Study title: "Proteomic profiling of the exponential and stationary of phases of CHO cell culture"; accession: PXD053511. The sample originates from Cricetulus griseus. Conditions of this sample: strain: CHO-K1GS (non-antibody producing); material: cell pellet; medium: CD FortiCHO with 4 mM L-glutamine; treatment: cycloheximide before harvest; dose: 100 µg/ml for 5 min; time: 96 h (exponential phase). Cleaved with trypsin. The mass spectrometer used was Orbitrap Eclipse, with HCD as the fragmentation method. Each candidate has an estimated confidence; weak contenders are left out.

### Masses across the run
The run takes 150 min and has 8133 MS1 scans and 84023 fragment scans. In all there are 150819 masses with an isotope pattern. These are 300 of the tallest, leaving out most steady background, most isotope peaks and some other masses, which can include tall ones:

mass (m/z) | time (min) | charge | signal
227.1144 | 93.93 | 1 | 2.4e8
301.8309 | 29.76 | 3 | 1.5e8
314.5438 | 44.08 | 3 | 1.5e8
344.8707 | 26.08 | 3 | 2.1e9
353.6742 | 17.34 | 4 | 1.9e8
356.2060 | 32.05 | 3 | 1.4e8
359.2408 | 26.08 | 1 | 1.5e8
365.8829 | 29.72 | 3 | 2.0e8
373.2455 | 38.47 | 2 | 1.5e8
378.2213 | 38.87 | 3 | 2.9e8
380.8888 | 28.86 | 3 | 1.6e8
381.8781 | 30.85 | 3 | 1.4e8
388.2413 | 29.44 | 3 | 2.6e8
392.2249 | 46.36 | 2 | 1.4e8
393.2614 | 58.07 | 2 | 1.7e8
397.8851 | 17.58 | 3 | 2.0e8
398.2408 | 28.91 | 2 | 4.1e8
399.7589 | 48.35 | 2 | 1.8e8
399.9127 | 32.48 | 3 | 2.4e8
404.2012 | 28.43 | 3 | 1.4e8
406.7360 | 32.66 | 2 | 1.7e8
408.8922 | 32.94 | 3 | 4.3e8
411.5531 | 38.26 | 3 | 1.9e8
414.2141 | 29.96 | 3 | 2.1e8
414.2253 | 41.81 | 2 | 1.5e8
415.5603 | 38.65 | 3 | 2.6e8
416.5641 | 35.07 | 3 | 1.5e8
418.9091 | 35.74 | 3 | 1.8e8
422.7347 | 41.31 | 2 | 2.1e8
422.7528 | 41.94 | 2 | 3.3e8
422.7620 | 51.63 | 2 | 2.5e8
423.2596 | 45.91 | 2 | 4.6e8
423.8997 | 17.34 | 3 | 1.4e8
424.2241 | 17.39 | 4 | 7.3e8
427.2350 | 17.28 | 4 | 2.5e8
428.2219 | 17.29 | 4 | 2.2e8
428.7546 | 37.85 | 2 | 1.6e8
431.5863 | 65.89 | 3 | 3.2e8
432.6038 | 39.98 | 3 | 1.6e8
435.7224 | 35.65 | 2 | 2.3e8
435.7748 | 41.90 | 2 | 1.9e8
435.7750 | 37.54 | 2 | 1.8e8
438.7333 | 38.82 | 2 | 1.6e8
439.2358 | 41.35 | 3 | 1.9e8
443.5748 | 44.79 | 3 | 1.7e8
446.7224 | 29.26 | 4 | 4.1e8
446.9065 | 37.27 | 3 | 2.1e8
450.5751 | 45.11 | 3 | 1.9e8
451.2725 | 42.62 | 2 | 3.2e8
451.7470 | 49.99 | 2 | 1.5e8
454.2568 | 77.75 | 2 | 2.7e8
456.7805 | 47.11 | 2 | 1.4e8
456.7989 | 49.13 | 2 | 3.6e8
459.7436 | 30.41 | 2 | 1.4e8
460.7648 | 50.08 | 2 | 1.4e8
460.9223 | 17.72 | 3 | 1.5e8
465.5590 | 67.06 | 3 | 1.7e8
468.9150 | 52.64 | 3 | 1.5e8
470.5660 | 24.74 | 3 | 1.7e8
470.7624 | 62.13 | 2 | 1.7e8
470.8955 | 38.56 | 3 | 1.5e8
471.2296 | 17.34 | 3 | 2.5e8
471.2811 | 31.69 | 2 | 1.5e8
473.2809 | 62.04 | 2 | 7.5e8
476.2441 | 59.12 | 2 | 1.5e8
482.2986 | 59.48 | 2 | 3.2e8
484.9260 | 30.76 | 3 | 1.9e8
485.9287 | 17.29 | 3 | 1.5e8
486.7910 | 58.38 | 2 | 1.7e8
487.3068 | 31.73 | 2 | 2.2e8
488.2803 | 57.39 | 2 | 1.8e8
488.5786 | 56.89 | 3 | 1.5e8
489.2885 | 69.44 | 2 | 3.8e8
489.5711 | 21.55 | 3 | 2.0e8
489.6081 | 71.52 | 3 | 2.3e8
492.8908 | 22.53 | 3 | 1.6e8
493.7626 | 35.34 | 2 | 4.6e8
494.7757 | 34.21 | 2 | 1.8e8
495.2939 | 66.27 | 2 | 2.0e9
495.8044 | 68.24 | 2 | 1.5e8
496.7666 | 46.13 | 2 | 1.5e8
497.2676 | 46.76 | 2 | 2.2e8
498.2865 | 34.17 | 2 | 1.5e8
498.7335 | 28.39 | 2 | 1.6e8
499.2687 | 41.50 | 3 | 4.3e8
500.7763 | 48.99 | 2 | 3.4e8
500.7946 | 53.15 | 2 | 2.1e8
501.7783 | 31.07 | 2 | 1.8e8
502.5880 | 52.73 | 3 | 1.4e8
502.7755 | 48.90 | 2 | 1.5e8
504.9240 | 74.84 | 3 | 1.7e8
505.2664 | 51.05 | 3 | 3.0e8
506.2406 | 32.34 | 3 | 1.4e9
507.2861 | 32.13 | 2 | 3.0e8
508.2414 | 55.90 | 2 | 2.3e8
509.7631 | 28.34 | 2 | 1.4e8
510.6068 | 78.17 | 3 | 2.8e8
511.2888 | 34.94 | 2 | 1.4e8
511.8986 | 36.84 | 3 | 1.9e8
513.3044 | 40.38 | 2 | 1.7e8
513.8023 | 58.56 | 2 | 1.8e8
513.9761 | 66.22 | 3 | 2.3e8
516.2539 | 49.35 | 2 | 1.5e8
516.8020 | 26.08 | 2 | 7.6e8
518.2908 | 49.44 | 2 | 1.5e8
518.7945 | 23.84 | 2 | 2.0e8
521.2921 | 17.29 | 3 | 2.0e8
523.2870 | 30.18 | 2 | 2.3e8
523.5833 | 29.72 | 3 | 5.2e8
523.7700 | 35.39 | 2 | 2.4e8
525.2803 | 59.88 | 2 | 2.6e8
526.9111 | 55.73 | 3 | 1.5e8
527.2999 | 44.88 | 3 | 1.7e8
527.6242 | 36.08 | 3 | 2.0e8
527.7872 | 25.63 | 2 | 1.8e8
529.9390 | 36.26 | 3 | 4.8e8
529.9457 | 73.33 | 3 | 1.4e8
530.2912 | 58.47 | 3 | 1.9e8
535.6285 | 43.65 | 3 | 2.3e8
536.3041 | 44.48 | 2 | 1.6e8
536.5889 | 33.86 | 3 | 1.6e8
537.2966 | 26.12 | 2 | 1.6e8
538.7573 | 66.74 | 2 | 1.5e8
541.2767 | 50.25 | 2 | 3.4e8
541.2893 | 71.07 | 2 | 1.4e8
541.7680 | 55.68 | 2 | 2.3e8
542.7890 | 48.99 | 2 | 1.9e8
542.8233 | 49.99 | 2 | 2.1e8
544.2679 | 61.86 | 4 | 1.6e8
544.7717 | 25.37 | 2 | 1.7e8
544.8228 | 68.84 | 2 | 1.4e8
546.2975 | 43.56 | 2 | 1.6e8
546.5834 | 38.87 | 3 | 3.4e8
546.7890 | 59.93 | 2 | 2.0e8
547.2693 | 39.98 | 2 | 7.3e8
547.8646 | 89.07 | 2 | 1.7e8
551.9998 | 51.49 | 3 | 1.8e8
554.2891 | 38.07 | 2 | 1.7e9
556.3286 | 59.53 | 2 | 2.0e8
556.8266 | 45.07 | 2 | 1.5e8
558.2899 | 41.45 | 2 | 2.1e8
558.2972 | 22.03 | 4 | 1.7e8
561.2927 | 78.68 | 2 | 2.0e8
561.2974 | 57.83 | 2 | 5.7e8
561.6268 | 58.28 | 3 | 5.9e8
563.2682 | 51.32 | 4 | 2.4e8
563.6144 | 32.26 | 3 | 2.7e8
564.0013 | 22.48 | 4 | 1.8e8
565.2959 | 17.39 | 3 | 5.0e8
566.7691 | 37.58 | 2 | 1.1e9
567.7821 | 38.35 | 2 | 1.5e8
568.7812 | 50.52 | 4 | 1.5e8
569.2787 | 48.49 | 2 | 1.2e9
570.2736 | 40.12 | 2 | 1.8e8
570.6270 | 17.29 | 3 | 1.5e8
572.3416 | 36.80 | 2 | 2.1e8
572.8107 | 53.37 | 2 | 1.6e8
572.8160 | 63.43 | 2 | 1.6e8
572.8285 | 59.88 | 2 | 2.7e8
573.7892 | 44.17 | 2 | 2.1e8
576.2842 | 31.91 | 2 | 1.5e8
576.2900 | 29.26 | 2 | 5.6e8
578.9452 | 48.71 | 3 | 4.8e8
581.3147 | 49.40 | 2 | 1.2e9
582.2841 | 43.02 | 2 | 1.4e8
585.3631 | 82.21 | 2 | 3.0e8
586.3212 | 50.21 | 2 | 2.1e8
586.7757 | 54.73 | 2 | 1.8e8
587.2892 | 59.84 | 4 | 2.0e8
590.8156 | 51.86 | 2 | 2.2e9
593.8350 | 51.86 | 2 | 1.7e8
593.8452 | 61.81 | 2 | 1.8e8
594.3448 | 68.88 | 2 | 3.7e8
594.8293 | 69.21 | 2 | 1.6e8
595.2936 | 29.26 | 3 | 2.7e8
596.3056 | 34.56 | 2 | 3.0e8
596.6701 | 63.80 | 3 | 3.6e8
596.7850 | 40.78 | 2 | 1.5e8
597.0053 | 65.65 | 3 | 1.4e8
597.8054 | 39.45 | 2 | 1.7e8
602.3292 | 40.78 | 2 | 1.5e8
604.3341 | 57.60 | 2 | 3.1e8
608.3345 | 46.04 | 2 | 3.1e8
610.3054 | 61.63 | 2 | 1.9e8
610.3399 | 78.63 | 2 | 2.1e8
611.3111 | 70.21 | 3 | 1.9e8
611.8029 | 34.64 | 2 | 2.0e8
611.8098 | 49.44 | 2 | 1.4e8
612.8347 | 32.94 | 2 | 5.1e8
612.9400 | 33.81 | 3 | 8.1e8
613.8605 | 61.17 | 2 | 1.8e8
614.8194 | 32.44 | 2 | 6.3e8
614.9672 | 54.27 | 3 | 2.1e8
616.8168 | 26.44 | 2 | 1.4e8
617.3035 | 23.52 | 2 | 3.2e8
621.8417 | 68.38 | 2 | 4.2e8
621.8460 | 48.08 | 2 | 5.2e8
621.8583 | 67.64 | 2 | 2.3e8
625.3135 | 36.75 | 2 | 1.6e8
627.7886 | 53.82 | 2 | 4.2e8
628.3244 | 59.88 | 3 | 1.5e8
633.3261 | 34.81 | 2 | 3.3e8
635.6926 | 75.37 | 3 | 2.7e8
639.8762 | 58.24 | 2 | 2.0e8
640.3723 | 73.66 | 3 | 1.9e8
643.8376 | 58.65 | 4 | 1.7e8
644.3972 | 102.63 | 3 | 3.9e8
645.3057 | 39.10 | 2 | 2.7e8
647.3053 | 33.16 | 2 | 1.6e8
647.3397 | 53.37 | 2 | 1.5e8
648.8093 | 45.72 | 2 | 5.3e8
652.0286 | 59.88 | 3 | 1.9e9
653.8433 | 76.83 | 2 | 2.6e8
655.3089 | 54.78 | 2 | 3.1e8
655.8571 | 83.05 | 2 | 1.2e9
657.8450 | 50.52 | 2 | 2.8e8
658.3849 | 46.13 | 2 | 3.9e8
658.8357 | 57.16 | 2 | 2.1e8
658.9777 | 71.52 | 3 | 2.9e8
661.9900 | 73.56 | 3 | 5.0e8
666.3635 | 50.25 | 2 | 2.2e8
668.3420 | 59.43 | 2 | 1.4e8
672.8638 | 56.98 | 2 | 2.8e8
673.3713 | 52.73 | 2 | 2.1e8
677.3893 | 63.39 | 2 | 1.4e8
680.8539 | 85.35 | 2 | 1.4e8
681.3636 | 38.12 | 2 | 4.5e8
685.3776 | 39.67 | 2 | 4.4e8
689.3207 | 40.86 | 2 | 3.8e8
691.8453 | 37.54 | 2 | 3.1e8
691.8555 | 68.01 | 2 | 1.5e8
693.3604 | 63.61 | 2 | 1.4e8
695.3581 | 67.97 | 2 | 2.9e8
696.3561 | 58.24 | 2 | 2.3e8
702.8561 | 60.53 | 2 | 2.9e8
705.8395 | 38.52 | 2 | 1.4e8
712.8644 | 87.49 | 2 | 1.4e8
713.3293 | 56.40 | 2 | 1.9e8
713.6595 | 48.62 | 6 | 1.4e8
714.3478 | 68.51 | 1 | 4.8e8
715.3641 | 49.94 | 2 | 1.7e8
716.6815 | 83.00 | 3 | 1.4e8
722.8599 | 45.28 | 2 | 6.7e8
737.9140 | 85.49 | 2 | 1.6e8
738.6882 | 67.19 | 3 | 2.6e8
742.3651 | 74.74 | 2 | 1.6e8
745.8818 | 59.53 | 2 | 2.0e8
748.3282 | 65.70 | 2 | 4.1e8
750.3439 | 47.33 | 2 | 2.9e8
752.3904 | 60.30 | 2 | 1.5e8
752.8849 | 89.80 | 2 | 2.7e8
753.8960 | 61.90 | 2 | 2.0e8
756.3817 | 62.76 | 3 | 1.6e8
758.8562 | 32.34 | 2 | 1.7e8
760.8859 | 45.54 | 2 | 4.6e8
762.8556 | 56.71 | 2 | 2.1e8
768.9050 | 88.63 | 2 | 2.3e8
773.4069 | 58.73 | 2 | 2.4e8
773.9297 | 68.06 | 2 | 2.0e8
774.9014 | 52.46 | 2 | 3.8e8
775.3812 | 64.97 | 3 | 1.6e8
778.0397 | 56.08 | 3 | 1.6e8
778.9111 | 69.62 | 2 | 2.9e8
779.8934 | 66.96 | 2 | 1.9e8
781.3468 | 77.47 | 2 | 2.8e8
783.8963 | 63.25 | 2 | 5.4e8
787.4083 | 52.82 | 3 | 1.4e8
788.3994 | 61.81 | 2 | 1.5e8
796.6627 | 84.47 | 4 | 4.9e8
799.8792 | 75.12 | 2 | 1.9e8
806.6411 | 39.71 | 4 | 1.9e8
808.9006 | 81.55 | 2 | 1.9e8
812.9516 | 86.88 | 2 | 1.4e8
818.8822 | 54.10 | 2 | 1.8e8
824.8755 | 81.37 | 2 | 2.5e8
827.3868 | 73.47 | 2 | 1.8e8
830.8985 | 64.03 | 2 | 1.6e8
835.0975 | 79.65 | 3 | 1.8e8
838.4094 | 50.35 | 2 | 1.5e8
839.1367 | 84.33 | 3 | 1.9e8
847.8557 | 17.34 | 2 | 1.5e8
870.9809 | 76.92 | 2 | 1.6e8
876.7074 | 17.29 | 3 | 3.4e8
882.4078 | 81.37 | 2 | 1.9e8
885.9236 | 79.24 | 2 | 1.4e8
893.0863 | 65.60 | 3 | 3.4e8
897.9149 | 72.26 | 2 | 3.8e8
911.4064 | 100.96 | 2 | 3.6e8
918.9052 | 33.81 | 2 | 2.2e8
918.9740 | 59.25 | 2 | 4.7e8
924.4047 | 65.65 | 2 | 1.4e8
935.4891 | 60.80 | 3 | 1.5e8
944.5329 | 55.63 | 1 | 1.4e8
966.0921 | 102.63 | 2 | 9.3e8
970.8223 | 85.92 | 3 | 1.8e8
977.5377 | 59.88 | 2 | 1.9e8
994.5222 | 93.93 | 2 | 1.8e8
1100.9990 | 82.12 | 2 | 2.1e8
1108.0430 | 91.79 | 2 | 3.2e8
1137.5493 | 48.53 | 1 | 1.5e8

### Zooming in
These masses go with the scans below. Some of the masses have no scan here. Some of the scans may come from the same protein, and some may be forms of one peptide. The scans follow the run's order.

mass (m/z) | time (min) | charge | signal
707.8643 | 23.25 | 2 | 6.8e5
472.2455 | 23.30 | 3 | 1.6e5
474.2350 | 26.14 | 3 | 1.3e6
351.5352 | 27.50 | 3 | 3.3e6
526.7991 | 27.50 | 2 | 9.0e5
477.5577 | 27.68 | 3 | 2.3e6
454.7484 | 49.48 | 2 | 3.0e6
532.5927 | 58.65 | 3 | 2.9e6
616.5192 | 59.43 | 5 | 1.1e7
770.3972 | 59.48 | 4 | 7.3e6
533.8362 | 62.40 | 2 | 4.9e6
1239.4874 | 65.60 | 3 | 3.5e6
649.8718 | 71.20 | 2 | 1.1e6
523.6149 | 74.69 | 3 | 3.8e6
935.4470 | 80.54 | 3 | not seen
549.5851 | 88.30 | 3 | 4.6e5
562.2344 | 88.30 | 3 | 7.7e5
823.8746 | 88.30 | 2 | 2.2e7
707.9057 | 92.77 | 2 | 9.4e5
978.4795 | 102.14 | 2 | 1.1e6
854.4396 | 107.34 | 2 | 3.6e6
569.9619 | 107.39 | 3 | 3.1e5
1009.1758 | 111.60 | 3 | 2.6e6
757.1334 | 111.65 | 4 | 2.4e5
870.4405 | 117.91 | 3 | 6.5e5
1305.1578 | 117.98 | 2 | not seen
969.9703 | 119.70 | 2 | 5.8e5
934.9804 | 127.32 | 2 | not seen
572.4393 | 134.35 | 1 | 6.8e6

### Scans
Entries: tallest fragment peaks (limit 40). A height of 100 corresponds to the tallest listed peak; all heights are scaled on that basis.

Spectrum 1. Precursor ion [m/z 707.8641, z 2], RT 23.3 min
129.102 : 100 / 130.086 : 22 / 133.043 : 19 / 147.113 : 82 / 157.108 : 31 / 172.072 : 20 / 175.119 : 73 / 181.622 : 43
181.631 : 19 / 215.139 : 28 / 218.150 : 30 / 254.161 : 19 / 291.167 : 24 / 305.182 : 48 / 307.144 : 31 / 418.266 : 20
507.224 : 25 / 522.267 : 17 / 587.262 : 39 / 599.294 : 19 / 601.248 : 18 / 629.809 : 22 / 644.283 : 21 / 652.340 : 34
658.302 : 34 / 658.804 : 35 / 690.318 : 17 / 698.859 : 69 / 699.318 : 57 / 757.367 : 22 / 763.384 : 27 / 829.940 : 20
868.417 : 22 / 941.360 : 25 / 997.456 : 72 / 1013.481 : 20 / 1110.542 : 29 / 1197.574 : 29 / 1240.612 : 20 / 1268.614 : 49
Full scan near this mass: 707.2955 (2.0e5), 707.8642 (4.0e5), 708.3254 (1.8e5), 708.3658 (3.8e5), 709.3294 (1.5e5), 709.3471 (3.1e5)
Assignments:
m/z 129.10: y1-H2O
m/z 130.09: y1-NH3
m/z 147.11: y1
m/z 218.15: y2
m/z 254.16: b2
m/z 305.18: y3
m/z 418.27: y4
m/z 599.29: b11 2+
m/z 629.81: y12 2+
m/z 652.34: b6
m/z 698.86: p-H2O 2+
m/z 763.38: y7
m/z 868.42: b8
m/z 997.46: b9
m/z 1110.54: b10
m/z 1197.57: b11
m/z 1240.61: y12-H2O
m/z 1268.61: b12
Suggested sequence: RPPVSDSEELSAK
Posterior probability: 99%
Other possibilities: none found

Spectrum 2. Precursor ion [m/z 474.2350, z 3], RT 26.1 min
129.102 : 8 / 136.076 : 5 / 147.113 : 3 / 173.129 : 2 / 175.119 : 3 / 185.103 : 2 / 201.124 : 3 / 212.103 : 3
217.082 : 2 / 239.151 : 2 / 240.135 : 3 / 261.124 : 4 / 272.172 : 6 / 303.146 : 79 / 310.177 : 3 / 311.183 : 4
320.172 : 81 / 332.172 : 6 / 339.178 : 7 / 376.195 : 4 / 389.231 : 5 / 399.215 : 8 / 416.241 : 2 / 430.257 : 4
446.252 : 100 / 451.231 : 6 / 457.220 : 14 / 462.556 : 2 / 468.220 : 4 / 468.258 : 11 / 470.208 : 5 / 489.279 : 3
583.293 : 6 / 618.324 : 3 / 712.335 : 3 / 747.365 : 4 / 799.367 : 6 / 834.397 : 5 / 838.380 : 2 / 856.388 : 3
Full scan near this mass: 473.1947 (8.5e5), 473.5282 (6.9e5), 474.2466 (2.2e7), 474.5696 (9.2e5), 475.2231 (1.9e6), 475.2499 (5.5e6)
Assignments:
m/z 129.10: y1-H2O
m/z 136.08: imm Y
m/z 147.11: y1
m/z 239.15: b2-H2O
m/z 240.14: b2-NH3
m/z 310.18: y2
m/z 451.23: b4-NH3
m/z 468.22: y8-H2O 2+
m/z 468.26: b4
m/z 470.21: y3
m/z 583.29: y4
m/z 712.34: y5
m/z 799.37: y6
m/z 838.38: y7-H2O
m/z 856.39: y7
Suggested sequence: KQPNPGSELC[+57.0215]YK
Posterior probability: 90%
Other possibilities: none found
Likely also present: LSEELSGGR/2 at m/z 474.24, with y1 175.12, b2 201.12, y4 376.20, y5 489.28, y6 618.32, y7 747.37, y8 834.40

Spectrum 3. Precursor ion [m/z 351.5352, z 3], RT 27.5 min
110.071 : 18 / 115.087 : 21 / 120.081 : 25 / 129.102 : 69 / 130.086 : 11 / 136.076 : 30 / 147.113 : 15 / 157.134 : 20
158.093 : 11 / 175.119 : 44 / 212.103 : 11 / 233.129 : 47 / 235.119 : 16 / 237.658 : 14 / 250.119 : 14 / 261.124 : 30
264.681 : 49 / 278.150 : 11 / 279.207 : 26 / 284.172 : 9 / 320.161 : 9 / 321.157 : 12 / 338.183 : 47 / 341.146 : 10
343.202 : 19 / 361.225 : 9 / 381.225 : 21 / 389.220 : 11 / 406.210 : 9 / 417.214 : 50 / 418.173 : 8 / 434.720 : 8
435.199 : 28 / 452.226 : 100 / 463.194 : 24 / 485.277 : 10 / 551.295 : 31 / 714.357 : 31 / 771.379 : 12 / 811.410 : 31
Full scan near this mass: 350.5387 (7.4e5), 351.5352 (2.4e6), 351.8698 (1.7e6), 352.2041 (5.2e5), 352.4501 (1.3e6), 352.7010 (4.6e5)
Assignments:
m/z 136.08: imm Y
m/z 158.09: y1-NH3
m/z 175.12: y1
m/z 321.16: y2-NH3
m/z 338.18: y2
m/z 389.22: internal KPY
m/z 406.21: y6 2+
m/z 435.20: y3-NH3
m/z 452.23: y3
m/z 485.28: b4-NH3
m/z 551.30: y4
m/z 714.36: y5
m/z 811.41: y6
Suggested sequence: LKPYVNYR
Posterior probability: 98%
Other possibilities: none found

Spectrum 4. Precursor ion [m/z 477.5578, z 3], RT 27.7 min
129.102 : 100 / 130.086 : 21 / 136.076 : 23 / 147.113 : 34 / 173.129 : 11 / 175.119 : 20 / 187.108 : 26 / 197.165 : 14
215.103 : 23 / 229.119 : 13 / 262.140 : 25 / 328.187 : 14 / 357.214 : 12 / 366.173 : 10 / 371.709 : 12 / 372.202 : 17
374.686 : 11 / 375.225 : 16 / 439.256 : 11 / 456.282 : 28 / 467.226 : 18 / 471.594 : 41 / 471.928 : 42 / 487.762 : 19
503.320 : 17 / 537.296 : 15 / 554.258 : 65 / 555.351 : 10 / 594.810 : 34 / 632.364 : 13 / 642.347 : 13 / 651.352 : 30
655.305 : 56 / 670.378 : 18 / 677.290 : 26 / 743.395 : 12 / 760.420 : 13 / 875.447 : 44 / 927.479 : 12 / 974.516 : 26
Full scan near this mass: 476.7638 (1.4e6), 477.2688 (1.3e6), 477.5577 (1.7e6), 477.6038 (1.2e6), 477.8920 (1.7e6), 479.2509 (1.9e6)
Assignments:
m/z 136.08: imm Y
m/z 175.12: y1
m/z 467.23: y3
m/z 554.26: y4
m/z 655.31: y5
m/z 677.29: b6
Suggested sequence: FDKDGNVTSYER
Posterior probability: 90%
Other possibilities: none found
Likely also present: KLDVVDQEKIDK/3 at m/z 477.27, with y1 147.11, y2 262.14, b3 357.21, y3 375.23, b4 456.28, y4 503.32, b5 555.35, y5 632.36, b6 670.38, y6 760.42, y7 875.45, b8 927.48, y8 974.52

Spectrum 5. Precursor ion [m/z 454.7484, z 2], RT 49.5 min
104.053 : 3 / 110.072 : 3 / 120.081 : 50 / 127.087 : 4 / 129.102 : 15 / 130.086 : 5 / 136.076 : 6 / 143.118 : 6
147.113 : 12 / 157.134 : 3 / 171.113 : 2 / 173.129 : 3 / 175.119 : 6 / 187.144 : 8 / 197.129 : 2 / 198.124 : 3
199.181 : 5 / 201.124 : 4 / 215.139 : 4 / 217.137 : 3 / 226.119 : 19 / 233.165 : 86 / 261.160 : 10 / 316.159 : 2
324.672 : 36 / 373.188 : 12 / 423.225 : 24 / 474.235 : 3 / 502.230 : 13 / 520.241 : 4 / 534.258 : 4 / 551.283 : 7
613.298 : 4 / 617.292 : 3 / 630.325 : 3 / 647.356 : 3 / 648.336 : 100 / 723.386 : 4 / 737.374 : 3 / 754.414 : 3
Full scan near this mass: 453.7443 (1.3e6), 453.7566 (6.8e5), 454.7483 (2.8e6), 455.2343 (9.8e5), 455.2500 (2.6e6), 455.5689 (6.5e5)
Assignments:
m/z 120.08: imm F
m/z 129.10: y1-H2O
m/z 130.09: y1-NH3
m/z 147.11: y1
m/z 198.12: internal PQ-CO
m/z 226.12: internal PQ
m/z 233.17: a2
m/z 261.16: b2
m/z 316.16: y5-NH3 2+
m/z 324.67: y5 2+
m/z 373.19: internal PQF
m/z 423.23: y3
m/z 502.23: internal PQFE
m/z 534.26: y4-NH3
m/z 551.28: y4
m/z 630.33: y5-H2O
m/z 648.34: y5
Suggested sequence: FIPQFEK
Posterior probability: 95%
Other possibilities: none found

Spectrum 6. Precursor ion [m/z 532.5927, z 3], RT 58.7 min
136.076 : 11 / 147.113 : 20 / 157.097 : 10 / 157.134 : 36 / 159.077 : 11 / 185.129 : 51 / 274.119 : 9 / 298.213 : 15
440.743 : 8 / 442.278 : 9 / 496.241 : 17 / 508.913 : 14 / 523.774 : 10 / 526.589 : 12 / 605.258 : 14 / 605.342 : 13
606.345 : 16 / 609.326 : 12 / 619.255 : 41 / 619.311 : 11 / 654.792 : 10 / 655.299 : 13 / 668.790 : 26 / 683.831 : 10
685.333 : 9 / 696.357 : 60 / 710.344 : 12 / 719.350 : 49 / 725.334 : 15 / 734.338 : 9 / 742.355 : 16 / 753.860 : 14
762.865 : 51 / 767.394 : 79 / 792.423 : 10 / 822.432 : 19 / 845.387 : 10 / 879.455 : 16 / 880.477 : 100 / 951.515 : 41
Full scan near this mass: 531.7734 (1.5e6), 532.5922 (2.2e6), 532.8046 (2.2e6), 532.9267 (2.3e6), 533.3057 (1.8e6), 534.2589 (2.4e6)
Assignments:
m/z 147.11: y1
m/z 159.08: b2
m/z 298.21: internal LAL
m/z 508.91: y14 3+
m/z 526.59: p-H2O 3+
m/z 619.31: y11 2+
m/z 683.83: y12 2+
m/z 710.34: y13-H2O 2+
m/z 719.35: y13 2+
m/z 753.86: y14-H2O 2+
m/z 762.87: y14 2+
Suggested sequence: ASAELALGENNEVLK, carrying a calcium ion in place of two protons (+37.947 Da) at an undetermined site
Posterior probability: 35%
Other possibilities: none found

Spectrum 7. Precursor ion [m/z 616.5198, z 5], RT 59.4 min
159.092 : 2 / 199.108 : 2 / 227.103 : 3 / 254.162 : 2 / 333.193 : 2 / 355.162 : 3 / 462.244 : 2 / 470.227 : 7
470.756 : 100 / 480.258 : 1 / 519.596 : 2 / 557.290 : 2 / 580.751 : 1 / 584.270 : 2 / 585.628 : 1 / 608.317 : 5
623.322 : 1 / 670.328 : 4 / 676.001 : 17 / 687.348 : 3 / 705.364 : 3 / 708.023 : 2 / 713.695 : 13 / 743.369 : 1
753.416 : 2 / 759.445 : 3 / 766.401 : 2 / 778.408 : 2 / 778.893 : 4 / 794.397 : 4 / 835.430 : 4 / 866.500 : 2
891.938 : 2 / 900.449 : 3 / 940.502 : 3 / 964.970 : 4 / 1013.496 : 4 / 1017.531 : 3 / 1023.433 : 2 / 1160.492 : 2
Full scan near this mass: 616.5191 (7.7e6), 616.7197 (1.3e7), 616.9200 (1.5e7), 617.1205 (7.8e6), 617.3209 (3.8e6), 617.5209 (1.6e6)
Assignments:
m/z 159.09: imm W
m/z 199.11: internal PT
m/z 227.10: internal PE
m/z 254.16: internal PR
m/z 333.19: y2
m/z 355.16: internal PEQ
m/z 462.24: y7-NH3 2+
m/z 470.23: internal PTGVD
m/z 470.76: y7 2+
m/z 480.26: internal PRPE
m/z 557.29: b15 3+
m/z 608.32: internal PRPEQ
m/z 623.32: b17 3+
m/z 670.33: y5-NH3
m/z 687.35: y5
m/z 705.36: y12 2+
m/z 713.70: b20 3+
m/z 753.42: b7
m/z 778.41: b14 2+
m/z 794.40: internal PRPEQW
m/z 835.43: b15 2+
m/z 866.50: b8
m/z 940.50: y7
Suggested sequence: IPEQSVVLLHAC[+57.0215]AHNPTGVDPRPEQWK
Posterior probability: 90%
Other possibilities: none found

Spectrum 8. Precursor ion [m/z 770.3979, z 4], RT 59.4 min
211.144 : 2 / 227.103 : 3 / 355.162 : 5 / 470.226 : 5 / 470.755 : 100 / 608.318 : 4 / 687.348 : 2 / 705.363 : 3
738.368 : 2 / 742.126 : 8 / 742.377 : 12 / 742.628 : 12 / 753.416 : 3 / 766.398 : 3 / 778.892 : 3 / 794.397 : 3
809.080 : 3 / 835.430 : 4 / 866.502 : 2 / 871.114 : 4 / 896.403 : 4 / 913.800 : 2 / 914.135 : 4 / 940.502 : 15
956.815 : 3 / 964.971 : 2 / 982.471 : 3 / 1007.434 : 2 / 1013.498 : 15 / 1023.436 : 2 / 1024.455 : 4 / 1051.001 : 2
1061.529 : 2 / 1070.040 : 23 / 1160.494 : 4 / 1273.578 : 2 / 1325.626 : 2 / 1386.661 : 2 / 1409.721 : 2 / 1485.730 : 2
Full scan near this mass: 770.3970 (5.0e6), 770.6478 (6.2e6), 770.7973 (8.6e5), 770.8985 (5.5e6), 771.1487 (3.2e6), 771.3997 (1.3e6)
Same neutral mass as scan 7, in a different charge state and at about the same time. Recurring here: that scan's b7, b8, b15 2+, y5, y7, y7 2+ and y12 2+.
Assignments:
m/z 211.14: b2
m/z 227.10: internal PE
m/z 355.16: internal PEQ
m/z 470.23: internal PTGVD
m/z 470.76: y7 2+
m/z 608.32: internal PRPEQ
m/z 687.35: y5
m/z 705.36: y12 2+
m/z 738.37: y19 3+
m/z 742.13: y26 4+
m/z 742.38: y26 4+ M+1
m/z 742.63: y26 4+ M+2
m/z 753.42: b7
m/z 794.40: internal PRPEQW
m/z 809.08: y21 3+
m/z 835.43: b15 2+
m/z 866.50: b8
m/z 871.11: y23 3+
m/z 913.80: y24 3+
m/z 914.14: y24 3+ M+1
m/z 940.50: y7
m/z 956.82: y25 3+
m/z 1061.53: b20-NH3 2+
m/z 1070.04: b20 2+
m/z 1409.72: y12
Suggested sequence: IPEQSVVLLHAC[+57.0215]AHNPTGVDPRPEQWK
Posterior probability: 90%
Other possibilities: none found

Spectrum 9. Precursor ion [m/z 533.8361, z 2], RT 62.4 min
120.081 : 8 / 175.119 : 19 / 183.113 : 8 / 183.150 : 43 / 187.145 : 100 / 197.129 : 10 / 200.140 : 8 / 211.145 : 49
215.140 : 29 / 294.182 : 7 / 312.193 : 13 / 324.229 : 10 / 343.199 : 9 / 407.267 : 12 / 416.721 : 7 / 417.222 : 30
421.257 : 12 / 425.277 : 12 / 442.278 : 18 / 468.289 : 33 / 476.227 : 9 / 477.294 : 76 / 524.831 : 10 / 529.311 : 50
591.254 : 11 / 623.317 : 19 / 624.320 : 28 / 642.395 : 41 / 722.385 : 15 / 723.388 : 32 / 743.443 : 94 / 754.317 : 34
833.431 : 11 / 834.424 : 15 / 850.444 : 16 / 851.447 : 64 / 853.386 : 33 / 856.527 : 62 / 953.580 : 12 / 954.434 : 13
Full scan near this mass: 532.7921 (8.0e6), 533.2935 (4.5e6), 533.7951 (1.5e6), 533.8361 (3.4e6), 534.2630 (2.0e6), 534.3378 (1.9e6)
Assignments:
m/z 175.12: y1
m/z 183.15: a2
m/z 187.15: internal LT-CO
m/z 197.13: internal PV
m/z 211.15: b2
m/z 215.14: internal LT
m/z 294.18: internal PLT-H2O
m/z 312.19: internal PLT
m/z 324.23: b3
m/z 407.27: b4-H2O
m/z 425.28: b4
m/z 442.28: y4
m/z 468.29: y9-H2O 2+
m/z 477.29: y9 2+
m/z 524.83: p-H2O 2+
m/z 529.31: y5
m/z 642.40: y6
m/z 743.44: y7
m/z 856.53: y8
m/z 953.58: y9
Suggested sequence: LPLTISPVAR
Posterior probability: 99%
Other possibilities: none found

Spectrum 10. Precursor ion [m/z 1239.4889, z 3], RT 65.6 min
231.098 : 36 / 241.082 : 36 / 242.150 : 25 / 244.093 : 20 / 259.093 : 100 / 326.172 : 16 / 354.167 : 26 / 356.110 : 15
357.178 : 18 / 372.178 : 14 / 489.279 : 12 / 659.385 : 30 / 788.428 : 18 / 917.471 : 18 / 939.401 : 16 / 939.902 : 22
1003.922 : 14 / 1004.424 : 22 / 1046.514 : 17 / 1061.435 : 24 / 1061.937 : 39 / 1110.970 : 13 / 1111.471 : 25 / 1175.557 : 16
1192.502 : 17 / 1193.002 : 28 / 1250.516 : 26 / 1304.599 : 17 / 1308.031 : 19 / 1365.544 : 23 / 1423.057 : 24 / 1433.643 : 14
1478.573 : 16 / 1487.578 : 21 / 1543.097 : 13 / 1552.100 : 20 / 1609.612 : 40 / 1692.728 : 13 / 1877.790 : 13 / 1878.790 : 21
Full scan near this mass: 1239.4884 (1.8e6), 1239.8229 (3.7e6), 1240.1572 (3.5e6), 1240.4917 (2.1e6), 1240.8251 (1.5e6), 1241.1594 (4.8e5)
Assignments:
m/z 231.10: a2
m/z 241.08: b2-H2O
m/z 242.15: internal IQ
m/z 244.09: internal QD
m/z 259.09: b2
m/z 354.17: b3-H2O
m/z 357.18: internal IQD
m/z 372.18: b3
m/z 489.28: y4
m/z 659.39: y6
m/z 788.43: y7
m/z 917.47: y8
m/z 939.40: y16 2+
m/z 939.90: y16 2+ M+1
m/z 1003.92: y17 2+
m/z 1004.42: y17 2+ M+1
m/z 1046.51: y9
m/z 1061.44: y18 2+
m/z 1061.94: y18 2+ M+1
m/z 1110.97: y19 2+
m/z 1111.47: y19 2+ M+1
m/z 1175.56: y10
m/z 1192.50: y20 2+
m/z 1193.00: y20 2+ M+1
m/z 1304.60: y11
m/z 1433.64: y12
m/z 1478.57: y25-NH3 2+
m/z 1543.10: y26-NH3 2+
m/z 1877.79: y16
m/z 1878.79: y16 M+1
Suggested sequence: EEIQDEEDDDDYVDEGEEEEEEEEEGLRGEK
Posterior probability: 99%
Other possibilities: none found

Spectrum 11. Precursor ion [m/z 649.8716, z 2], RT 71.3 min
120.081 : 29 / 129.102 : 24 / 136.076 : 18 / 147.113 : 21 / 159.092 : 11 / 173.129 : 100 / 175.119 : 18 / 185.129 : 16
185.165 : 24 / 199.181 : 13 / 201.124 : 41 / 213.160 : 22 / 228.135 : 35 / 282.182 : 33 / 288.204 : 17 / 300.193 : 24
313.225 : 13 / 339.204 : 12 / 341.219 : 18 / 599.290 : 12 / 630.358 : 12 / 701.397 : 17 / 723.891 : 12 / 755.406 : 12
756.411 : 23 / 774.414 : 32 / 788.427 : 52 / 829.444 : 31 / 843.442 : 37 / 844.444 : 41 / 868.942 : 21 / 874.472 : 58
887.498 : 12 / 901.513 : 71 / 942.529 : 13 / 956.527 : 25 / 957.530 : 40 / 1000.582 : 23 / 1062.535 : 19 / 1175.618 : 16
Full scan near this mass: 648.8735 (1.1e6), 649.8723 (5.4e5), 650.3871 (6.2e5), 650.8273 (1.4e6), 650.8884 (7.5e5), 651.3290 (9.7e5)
Assignments:
m/z 175.12: y1
m/z 185.13: b2
m/z 288.20: y2
m/z 339.20: b4-H2O
m/z 829.44: y7
m/z 942.53: y8
Suggested sequence: IAATILTS[+27.9949]PDLR
Posterior probability: 25%
Other possibilities: IAATILT[+27.9949]SPDLR (15%)

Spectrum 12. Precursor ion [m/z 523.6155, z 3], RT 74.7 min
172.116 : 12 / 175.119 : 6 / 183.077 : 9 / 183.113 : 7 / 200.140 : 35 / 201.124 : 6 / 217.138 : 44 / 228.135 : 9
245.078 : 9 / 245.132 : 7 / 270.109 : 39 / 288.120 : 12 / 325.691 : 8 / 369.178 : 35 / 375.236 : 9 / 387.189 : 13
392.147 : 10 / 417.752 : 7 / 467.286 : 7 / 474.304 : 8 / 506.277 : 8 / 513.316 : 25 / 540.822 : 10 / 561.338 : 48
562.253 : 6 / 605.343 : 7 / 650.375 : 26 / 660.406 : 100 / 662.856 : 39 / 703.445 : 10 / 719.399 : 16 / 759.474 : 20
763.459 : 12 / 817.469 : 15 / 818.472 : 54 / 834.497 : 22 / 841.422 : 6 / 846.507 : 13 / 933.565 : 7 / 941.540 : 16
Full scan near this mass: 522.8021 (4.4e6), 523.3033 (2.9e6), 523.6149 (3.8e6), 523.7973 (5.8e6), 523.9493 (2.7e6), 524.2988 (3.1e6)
Assignments:
m/z 175.12: y1
m/z 217.14: a2
m/z 245.13: b2
m/z 325.69: y6 2+
m/z 392.15: internal DEF
m/z 417.75: y8 2+
m/z 467.29: y9 2+
m/z 513.32: y5
m/z 540.82: y10 2+
m/z 605.34: y11 2+
m/z 650.38: y6
m/z 662.86: y12 2+
m/z 719.40: y13 2+
m/z 763.46: y7
m/z 817.47: y8-NH3
m/z 834.50: y8
m/z 933.57: y9
Suggested sequence: MLDEFVALHGPALR
Posterior probability: 99%
Other possibilities: none found

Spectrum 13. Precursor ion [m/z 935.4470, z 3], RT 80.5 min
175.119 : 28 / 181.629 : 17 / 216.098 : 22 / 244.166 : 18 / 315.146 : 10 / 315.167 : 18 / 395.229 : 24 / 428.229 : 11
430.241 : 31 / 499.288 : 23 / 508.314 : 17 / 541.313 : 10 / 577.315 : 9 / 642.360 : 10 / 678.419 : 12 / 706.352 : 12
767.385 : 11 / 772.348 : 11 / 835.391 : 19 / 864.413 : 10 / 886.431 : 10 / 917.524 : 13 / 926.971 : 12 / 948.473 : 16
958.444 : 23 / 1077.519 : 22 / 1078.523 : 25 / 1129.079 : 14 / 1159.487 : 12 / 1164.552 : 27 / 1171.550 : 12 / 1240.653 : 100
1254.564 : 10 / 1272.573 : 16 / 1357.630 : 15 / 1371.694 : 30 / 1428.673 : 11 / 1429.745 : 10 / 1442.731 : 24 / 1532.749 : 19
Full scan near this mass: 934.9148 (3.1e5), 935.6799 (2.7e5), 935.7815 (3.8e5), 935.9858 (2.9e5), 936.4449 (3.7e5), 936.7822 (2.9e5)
Assignments:
m/z 175.12: y1
m/z 706.35: y6
m/z 772.35: b8
m/z 835.39: y7
m/z 948.47: y8
m/z 1077.52: y9
m/z 1078.52: y9 M+1
m/z 1159.49: b12
m/z 1164.55: y10
m/z 1254.56: b13-H2O
m/z 1272.57: b13
m/z 1532.75: y14
Suggested sequence: TGDAQADIGSQDLPTGLSELETNTSQR
Posterior probability: 90%
Other possibilities: none found
Likely also present: SQVLAMPEEITAAVPASR/2 at m/z 935.49, with b2 216.10, b3 315.17, y4 430.24, b5 499.29, y12 1240.65, y13 1371.69, y14 1442.73

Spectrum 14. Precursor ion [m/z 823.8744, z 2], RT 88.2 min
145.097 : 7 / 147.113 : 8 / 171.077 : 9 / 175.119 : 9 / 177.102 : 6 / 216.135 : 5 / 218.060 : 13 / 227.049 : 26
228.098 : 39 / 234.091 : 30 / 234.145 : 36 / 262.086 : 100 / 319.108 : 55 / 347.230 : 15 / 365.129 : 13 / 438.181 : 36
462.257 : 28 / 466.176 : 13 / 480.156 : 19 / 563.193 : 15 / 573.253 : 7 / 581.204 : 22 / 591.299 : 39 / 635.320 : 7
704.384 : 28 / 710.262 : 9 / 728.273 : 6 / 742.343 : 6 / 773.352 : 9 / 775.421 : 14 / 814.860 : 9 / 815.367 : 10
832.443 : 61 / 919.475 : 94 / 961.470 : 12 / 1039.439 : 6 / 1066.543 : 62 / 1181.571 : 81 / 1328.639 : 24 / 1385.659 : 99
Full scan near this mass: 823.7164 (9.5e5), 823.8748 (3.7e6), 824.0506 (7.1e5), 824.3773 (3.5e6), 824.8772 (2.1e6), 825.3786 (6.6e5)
Assignments:
m/z 147.11: y1
m/z 216.14: y2-H2O
m/z 218.06: internal C[+57.0215]G
m/z 234.09: a2
m/z 234.15: y2
m/z 262.09: b2
m/z 319.11: b3
m/z 347.23: y3
m/z 365.13: internal C[+57.0215]GF
m/z 438.18: a4
m/z 462.26: y4
m/z 466.18: b4
m/z 480.16: internal C[+57.0215]GFD
m/z 563.19: b5-H2O
m/z 581.20: b5
m/z 591.30: y5
m/z 704.38: y6
m/z 710.26: b6-H2O
m/z 728.27: b6
m/z 773.35: y14 2+
m/z 775.42: y7
m/z 815.37: p-NH3 2+
m/z 832.44: y8
m/z 919.48: y9
m/z 1066.54: y10
m/z 1181.57: y11
m/z 1328.64: y12
m/z 1385.66: y13
Suggested sequence: TC[+57.0215]GFDFSGAIEDISK
Posterior probability: 99%
Other possibilities: none found

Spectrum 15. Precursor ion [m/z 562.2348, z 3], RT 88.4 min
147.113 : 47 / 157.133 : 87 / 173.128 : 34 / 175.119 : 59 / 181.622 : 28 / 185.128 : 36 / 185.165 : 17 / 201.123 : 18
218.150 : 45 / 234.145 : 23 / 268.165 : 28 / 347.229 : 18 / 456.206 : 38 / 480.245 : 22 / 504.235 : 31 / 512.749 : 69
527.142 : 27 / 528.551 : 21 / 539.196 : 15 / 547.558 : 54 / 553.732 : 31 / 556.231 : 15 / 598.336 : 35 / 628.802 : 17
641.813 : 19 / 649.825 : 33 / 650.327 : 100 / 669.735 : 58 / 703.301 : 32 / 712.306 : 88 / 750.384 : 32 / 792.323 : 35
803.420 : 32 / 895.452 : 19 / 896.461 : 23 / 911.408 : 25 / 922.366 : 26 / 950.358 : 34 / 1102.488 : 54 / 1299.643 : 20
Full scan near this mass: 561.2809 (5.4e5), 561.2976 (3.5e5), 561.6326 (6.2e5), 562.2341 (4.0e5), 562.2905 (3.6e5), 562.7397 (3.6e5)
Assignments:
m/z 147.11: y1
m/z 234.15: y2
m/z 347.23: y3
m/z 528.55: y14 3+
m/z 556.23: p-H2O 3+
m/z 703.30: y13-H2O 2+
m/z 712.31: y13 2+
m/z 792.32: y14 2+
Suggested sequence: TC[+57.0215]GFDFSGAIEDISK + a calcium ion in place of two protons (+37.947 Da) (site open)
Posterior probability: 40%
Other possibilities: none found

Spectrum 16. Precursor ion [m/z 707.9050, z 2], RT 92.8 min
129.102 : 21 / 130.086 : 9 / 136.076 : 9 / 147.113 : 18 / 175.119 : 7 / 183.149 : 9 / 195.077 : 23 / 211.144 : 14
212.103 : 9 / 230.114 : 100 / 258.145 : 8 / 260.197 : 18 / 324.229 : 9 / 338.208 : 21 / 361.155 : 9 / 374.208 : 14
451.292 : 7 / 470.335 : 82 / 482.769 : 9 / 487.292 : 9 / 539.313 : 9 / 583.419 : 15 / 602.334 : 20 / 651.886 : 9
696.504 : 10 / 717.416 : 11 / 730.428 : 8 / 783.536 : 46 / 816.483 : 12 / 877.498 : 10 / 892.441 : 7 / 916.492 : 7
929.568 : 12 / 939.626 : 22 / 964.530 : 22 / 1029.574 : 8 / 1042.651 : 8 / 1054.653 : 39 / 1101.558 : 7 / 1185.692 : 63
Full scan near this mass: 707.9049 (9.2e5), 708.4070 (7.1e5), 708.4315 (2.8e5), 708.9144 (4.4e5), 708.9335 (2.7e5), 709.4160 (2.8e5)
Assignments:
m/z 129.10: y1-H2O
m/z 130.09: y1-NH3
m/z 147.11: y1
m/z 212.10: b2-H2O
m/z 230.11: b2
m/z 260.20: y2
m/z 324.23: internal LLP
m/z 361.16: b3
m/z 470.34: y4
m/z 583.42: y5
m/z 696.50: y6
m/z 783.54: y7
m/z 939.63: y9
m/z 1054.65: y10
m/z 1185.69: y11
Suggested sequence: TQMDGVSLLPILK
Posterior probability: 99%
Other possibilities: none found
Likely also present: LPYLLVGDSVVLK/2 at m/z 708.43, with b2 211.14, b3 374.21, b4 487.29, y7 717.42, y8 816.48, y9 929.57, y10 1042.65

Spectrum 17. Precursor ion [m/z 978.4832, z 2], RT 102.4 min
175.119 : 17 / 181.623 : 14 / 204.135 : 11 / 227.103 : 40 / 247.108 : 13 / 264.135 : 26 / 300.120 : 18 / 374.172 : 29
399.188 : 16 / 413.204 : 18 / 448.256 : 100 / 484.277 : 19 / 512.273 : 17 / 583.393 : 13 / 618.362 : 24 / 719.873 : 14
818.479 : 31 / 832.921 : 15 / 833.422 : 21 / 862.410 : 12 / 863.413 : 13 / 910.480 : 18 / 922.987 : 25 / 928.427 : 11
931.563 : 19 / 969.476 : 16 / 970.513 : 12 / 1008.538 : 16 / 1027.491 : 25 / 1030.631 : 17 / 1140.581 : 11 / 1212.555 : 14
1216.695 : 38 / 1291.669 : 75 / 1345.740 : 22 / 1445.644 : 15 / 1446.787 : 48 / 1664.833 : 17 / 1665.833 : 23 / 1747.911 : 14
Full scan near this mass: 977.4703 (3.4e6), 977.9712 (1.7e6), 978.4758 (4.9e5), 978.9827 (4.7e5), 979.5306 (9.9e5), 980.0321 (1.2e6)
Assignments:
m/z 264.14: a2
m/z 719.87: y12 2+
m/z 832.92: y14 2+
m/z 833.42: y14 2+ M+1
m/z 969.48: p-H2O 2+
m/z 1008.54: y9
m/z 1291.67: y11
m/z 1664.83: y14
m/z 1665.83: y14 M+1
Suggested sequence: QYPEFPWSGVQTEIFK
Posterior probability: 90%
Other possibilities: none found

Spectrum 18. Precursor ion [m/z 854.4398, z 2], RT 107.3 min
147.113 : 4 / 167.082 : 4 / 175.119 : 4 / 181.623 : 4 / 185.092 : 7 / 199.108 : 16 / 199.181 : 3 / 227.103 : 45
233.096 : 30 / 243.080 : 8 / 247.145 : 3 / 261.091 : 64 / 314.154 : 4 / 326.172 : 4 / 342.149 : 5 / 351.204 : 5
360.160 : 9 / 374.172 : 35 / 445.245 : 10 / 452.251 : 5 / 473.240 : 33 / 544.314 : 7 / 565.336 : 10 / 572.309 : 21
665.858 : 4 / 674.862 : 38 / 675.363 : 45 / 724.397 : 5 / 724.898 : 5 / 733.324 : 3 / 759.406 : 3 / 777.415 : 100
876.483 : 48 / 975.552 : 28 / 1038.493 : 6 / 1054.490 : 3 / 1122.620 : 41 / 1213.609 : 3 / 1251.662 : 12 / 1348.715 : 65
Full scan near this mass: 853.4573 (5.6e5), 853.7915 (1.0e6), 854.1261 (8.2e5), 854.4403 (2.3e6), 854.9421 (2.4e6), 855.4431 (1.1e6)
Assignments:
m/z 147.11: y1
m/z 199.11: internal PE-CO
m/z 227.10: internal PE
m/z 233.10: a2
m/z 243.08: b2-H2O
m/z 247.15: internal FV
m/z 261.09: b2
m/z 326.17: internal VPE
m/z 342.15: b3-H2O
m/z 351.20: y3
m/z 360.16: b3
m/z 374.17: internal PEF
m/z 452.25: y4
m/z 473.24: internal VPEF
m/z 565.34: y5
m/z 572.31: internal PEFVV
m/z 665.86: y12-H2O 2+
m/z 674.86: y12 2+
m/z 675.36: y12 2+ M+1
m/z 724.40: y13 2+
m/z 724.90: y13 2+ M+1
m/z 733.32: b6
m/z 759.41: y7-H2O
m/z 777.42: y7
m/z 876.48: y8
m/z 975.55: y9
m/z 1122.62: y10
m/z 1251.66: y11
m/z 1348.72: y12
Suggested sequence: EMVPEFVVPDLTGFK
Posterior probability: 99%
Other possibilities: none found

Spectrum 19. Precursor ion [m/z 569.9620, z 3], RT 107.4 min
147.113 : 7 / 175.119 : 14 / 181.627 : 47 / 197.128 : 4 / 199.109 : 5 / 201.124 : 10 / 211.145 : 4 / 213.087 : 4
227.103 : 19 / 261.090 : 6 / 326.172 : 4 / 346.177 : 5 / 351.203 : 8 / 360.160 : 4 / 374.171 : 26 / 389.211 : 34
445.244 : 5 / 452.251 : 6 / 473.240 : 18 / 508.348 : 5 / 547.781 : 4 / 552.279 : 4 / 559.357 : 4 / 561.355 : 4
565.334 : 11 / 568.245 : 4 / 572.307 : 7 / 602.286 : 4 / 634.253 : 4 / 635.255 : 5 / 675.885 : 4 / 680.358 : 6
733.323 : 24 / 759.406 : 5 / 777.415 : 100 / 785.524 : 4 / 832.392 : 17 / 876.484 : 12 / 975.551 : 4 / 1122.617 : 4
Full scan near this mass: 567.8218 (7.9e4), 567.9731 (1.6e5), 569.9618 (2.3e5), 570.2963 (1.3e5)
Same neutral mass as scan 18, at another charge and at about the same time. Shared peaks include scan 18's y1, y3, y4, y5, y7, y8, y9 and y10.
Assignments:
m/z 147.11: y1
m/z 197.13: internal VP
m/z 199.11: internal PE-CO
m/z 213.09: internal PD
m/z 227.10: internal PE
m/z 261.09: b2
m/z 326.17: internal VPE
m/z 351.20: y3
m/z 360.16: b3
m/z 374.17: internal PEF
m/z 389.21: y7 2+
m/z 452.25: y4
m/z 473.24: internal VPEF
m/z 565.33: y5
m/z 568.25: b5-H2O
m/z 572.31: internal PEFVV
m/z 680.36: y6
m/z 733.32: b6
m/z 759.41: y7-H2O
m/z 777.42: y7
m/z 832.39: b7
m/z 876.48: y8
m/z 975.55: y9
m/z 1122.62: y10
Suggested sequence: EMVPEFVVPDLTGFK
Posterior probability: 99%
Other possibilities: none found

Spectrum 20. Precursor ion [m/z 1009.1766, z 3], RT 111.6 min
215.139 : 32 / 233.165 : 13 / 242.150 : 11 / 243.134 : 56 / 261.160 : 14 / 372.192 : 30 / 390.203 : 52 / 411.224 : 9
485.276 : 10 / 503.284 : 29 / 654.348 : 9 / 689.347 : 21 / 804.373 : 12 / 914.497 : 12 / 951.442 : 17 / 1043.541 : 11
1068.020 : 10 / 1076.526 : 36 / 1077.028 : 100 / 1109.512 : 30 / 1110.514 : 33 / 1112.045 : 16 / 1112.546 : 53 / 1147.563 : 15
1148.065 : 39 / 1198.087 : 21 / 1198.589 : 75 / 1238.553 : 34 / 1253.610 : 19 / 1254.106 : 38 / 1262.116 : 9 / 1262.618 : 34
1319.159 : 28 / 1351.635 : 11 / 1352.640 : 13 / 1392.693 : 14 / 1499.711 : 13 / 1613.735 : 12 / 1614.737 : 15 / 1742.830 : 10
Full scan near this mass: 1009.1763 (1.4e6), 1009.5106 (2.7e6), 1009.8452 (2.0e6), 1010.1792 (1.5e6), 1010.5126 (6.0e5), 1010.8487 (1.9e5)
Assignments:
m/z 215.14: a2
m/z 233.17: internal LF-CO
m/z 242.15: internal LQ
m/z 243.13: b2
m/z 261.16: internal LF
m/z 372.19: b3-H2O
m/z 390.20: b3
m/z 411.22: internal PAIE
m/z 485.28: b4-H2O
m/z 503.28: b4
m/z 654.35: internal PAIEKD
m/z 689.35: y6
m/z 804.37: y7
m/z 951.44: y8
m/z 1068.02: y19-NH3 2+
m/z 1076.53: y19 2+
m/z 1109.51: y10
m/z 1110.51: y10 M+1
m/z 1112.05: y20 2+
m/z 1147.56: y21 2+
m/z 1148.07: y21 2+ M+1
m/z 1198.09: y22 2+
m/z 1238.55: y11
m/z 1253.61: b23-NH3 2+
m/z 1254.11: b23-NH3 2+ M+1
m/z 1262.12: b23 2+
m/z 1351.64: y12
m/z 1352.64: y12 M+1
m/z 1613.74: y14
m/z 1614.74: y14 M+1
Suggested sequence: ELFLQTAAPAIEKDFIEGTFDADNLEK
Posterior probability: 99%
Other possibilities: none found

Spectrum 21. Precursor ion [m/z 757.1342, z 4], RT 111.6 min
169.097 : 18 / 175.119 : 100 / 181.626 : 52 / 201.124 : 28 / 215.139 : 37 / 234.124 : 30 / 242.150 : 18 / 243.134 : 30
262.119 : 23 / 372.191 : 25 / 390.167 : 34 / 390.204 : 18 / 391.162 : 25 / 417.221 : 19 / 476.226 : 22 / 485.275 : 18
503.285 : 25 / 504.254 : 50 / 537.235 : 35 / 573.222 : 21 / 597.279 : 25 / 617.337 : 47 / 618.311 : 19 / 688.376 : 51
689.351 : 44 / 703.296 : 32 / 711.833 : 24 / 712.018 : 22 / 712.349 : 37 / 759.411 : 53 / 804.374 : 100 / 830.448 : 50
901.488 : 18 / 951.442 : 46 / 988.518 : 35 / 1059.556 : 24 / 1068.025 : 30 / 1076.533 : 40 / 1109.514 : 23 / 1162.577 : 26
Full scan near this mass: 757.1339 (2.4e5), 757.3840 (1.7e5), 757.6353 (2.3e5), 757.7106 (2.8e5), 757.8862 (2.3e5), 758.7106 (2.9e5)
Same neutral mass as scan 20, at another charge and at about the same time. The peaks in common include scan 20's b2, b3, b4, y6, y7, y8, y10 and y19 2+.
Assignments:
m/z 215.14: a2
m/z 243.13: b2
m/z 372.19: b3-H2O
m/z 390.20: b3
m/z 476.23: y8 2+
m/z 485.28: b4-H2O
m/z 503.29: b4
m/z 618.31: y5
m/z 689.35: y6
m/z 804.37: y7
m/z 951.44: y8
m/z 1068.03: y19-NH3 2+
m/z 1076.53: y19 2+
m/z 1109.51: y10
Suggested sequence: ELFLQTAAPAIEKDFIEGTFDADNLEK
Posterior probability: 90%
Other possibilities: none found
Likely also present: NFESLSEAFSVASAAAALSQNR/3 at m/z 757.37, with y1 175.12, b2 262.12, b3 391.16, y3 417.22, y4 504.25, y5 617.34, y6 688.38, y7 759.41, y8 830.45, y9 901.49, y10 988.52, y11 1059.56

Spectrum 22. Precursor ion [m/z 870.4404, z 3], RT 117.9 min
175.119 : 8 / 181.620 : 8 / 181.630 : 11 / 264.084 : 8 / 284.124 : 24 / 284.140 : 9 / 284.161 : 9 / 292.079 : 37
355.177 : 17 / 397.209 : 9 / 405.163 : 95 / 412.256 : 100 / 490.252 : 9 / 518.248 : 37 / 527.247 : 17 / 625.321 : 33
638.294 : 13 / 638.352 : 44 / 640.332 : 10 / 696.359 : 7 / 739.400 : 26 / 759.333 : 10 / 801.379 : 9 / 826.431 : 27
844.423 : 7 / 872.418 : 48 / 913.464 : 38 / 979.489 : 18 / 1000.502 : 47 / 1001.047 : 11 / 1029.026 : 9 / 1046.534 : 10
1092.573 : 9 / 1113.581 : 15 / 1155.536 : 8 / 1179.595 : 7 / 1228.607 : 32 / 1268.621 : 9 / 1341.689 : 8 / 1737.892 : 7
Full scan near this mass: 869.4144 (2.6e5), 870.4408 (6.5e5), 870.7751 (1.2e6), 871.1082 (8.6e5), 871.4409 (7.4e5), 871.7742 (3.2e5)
Assignments:
m/z 264.08: a2
m/z 284.12: internal PAD
m/z 284.14: internal PW
m/z 292.08: b2
m/z 355.18: internal PWA
m/z 397.21: internal PADL
m/z 405.16: b3
m/z 412.26: y4
m/z 490.25: a4
m/z 518.25: b4
m/z 625.32: internal PADLLD
m/z 638.29: internal PWAPAD
m/z 638.35: y6
m/z 739.40: y7
m/z 801.38: b6
m/z 826.43: y8
m/z 844.42: a7
m/z 872.42: b7
m/z 913.46: y9
m/z 1000.50: y10
m/z 1046.53: y20 2+
m/z 1113.58: y11
m/z 1155.54: b10
m/z 1228.61: y12
m/z 1268.62: b11
m/z 1341.69: y13
m/z 1737.89: y17
Suggested sequence: C[+57.0215]MLLPWAPADLLDLSSSTPEPPAK
Posterior probability: 99%
Other possibilities: none found

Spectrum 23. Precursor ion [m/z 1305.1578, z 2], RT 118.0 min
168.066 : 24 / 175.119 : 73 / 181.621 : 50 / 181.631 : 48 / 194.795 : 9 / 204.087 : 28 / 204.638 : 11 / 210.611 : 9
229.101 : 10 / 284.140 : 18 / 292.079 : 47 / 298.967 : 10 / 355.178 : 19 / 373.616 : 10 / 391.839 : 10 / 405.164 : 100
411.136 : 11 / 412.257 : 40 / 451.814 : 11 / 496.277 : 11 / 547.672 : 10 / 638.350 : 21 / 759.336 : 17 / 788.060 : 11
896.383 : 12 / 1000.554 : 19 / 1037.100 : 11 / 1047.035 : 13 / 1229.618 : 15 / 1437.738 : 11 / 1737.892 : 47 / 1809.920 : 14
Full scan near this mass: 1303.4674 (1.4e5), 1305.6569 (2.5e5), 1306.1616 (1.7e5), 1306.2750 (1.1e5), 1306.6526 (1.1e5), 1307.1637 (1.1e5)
Same neutral mass as scan 22, at another charge and at about the same time. Shared peaks include scan 22's b2, b3, y4, y6 and y17.
Assignments:
m/z 292.08: b2
m/z 355.18: internal PWA
m/z 405.16: b3
m/z 412.26: y4
m/z 638.35: y6
m/z 1437.74: y14-NH3
m/z 1737.89: y17
Suggested sequence: C[+57.0215]MLLPWAPADLLDLSSSTPEPPAK
Posterior probability: 60%
Other possibilities: none found

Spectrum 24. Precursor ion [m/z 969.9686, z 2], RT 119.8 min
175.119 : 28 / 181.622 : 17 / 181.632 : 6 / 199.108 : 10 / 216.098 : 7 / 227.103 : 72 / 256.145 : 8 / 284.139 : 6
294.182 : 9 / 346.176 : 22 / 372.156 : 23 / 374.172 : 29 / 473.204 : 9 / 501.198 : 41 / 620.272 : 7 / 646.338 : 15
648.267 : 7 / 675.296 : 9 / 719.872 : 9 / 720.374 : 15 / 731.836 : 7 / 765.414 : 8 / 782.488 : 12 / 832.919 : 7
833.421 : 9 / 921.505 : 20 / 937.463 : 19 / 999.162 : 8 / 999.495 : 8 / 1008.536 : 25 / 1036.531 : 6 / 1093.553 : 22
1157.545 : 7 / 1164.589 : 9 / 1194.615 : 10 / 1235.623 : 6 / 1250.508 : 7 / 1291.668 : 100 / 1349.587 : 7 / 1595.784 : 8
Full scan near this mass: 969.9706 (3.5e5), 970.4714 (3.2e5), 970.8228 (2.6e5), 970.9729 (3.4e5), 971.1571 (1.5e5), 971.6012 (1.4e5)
Compared with scan 17, this peptide measures about 17.03 Da lighter. The peaks in common include that scan's y9, y11, y12 2+ and y14 2+.
Assignments:
m/z 199.11: internal PE-CO
m/z 227.10: internal PE
m/z 256.15: internal PW-CO
m/z 284.14: internal PW
m/z 294.18: y2
m/z 372.16: b3
m/z 374.17: internal PEF
m/z 473.20: a4
m/z 501.20: b4
m/z 620.27: a5
m/z 646.34: y11 2+
m/z 648.27: b5
m/z 719.87: y12 2+
m/z 720.37: y12 2+ M+1
m/z 765.41: y6
m/z 832.92: y14 2+
m/z 833.42: y14 2+ M+1
m/z 921.51: y8
m/z 1008.54: y9
m/z 1194.62: y10
m/z 1291.67: y11
Suggested sequence: [-17.0265]-QYPEFPWSGVQTEIFK
Posterior probability: 99%
Other possibilities: none found

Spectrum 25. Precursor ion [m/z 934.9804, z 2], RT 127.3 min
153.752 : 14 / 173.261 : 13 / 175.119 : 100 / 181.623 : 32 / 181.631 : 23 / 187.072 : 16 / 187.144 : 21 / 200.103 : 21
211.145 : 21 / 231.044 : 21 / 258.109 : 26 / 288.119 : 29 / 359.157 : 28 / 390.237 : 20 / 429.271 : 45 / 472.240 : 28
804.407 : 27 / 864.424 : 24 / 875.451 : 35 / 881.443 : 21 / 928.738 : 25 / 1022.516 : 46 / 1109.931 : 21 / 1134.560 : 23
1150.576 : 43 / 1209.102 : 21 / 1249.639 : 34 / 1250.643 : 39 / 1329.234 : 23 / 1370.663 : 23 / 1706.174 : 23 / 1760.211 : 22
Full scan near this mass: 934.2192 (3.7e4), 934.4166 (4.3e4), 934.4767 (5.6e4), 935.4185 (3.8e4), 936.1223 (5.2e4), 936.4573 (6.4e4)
Assignments: no ion series assigned
Suggested sequence: none found
Part of the spectrum fits: ITGEAFVQFASQELAEK/2 at m/z 934.48, with b5 472.24, y7 804.41, y8 875.45, y9 1022.52, y10 1150.58, y11 1249.64

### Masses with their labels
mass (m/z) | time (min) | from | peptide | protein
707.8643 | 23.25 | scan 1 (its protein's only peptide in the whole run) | RPPVSDSEELSAK | Mllt3 (rests on one peptide)
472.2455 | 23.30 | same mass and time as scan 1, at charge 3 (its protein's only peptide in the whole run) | RPPVSDSEELSAK | Mllt3 (rests on one peptide)
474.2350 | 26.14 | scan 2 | KQPNPGSELC[+57.0215]YK | Ttll12
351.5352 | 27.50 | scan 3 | LKPYVNYR | Mrpl41
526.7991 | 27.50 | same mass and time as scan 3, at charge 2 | LKPYVNYR | Mrpl41
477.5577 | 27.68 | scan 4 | FDKDGNVTSYER | Magnesium transporter (G3HDW8)
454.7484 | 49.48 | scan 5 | FIPQFEK | Ttll12
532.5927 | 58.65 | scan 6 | ASAELALGENNEVLK, carrying a calcium ion in place of two protons (+37.947 Da) at an undetermined site (only a guess) | Aspartate aminotransferase (A0A8C2MQQ8), if the peptide is right
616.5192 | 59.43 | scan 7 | IPEQSVVLLHAC[+57.0215]AHNPTGVDPRPEQWK | Aspartate aminotransferase (A0A8C2MQQ8)
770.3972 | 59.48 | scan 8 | IPEQSVVLLHAC[+57.0215]AHNPTGVDPRPEQWK | Aspartate aminotransferase (A0A8C2MQQ8)
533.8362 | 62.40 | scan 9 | LPLTISPVAR | Ttll12
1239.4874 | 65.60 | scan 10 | EEIQDEEDDDDYVDEGEEEEEEEEEGLRGEK | Anp32e
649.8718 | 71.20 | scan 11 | IAATILTS[+27.9949]PDLR (only a guess) | Aspartate aminotransferase (A0A8C2MQQ8), if the peptide is right
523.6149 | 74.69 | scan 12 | MLDEFVALHGPALR | Ttll12
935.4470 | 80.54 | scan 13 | TGDAQADIGSQDLPTGLSELETNTSQR | Ppm1f
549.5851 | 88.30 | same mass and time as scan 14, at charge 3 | TC[+57.0215]GFDFSGAIEDISK | Aspartate aminotransferase (A0A8C2MQQ8)
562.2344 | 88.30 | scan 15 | TC[+57.0215]GFDFSGAIEDISK plus a calcium ion in place of two protons (+37.947 Da), site not determined (only a guess) | Aspartate aminotransferase (A0A8C2MQQ8), if the peptide is right
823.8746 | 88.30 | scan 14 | TC[+57.0215]GFDFSGAIEDISK | Aspartate aminotransferase (A0A8C2MQQ8)
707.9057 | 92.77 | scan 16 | TQMDGVSLLPILK | Gns
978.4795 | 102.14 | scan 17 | QYPEFPWSGVQTEIFK | Ttll12
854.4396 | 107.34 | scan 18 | EMVPEFVVPDLTGFK | Mrpl41
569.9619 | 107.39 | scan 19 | EMVPEFVVPDLTGFK | Mrpl41
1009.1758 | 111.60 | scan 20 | ELFLQTAAPAIEKDFIEGTFDADNLEK | Mrpl41
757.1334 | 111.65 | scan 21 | ELFLQTAAPAIEKDFIEGTFDADNLEK | Mrpl41
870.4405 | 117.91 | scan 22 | C[+57.0215]MLLPWAPADLLDLSSSTPEPPAK | Ttll12
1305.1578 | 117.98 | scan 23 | C[+57.0215]MLLPWAPADLLDLSSSTPEPPAK (uncertain) | Ttll12, if the peptide is right
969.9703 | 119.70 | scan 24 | [-17.0265]-QYPEFPWSGVQTEIFK | Ttll12
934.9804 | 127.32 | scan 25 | unknown | -
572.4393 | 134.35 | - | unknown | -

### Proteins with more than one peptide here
- Scans 2, 5, 9, 12, 17, 22 and 24: 6 peptides of Tubulin tyrosine ligase-like family, member 12 (Ttll12, G3HXU0). These scans cover residues 37-50, 100-111, 265-288, 301-310 and 542-564 of its 655 residues. Scan 23 may belong here too.
- Scans 3, 18, 19, 20 and 21: 3 peptides of 39S ribosomal protein L41, mitochondrial (Mrpl41, G3I5Y6). These scans cover residues 53-75 and 88-114 of its 135 residues.
- Scans 7, 8 and 14: 2 peptides of Aspartate aminotransferase (A0A8C2MQQ8). These scans cover residues 186-227 of its 436 residues. Scans 6, 11 and 15 may belong here too.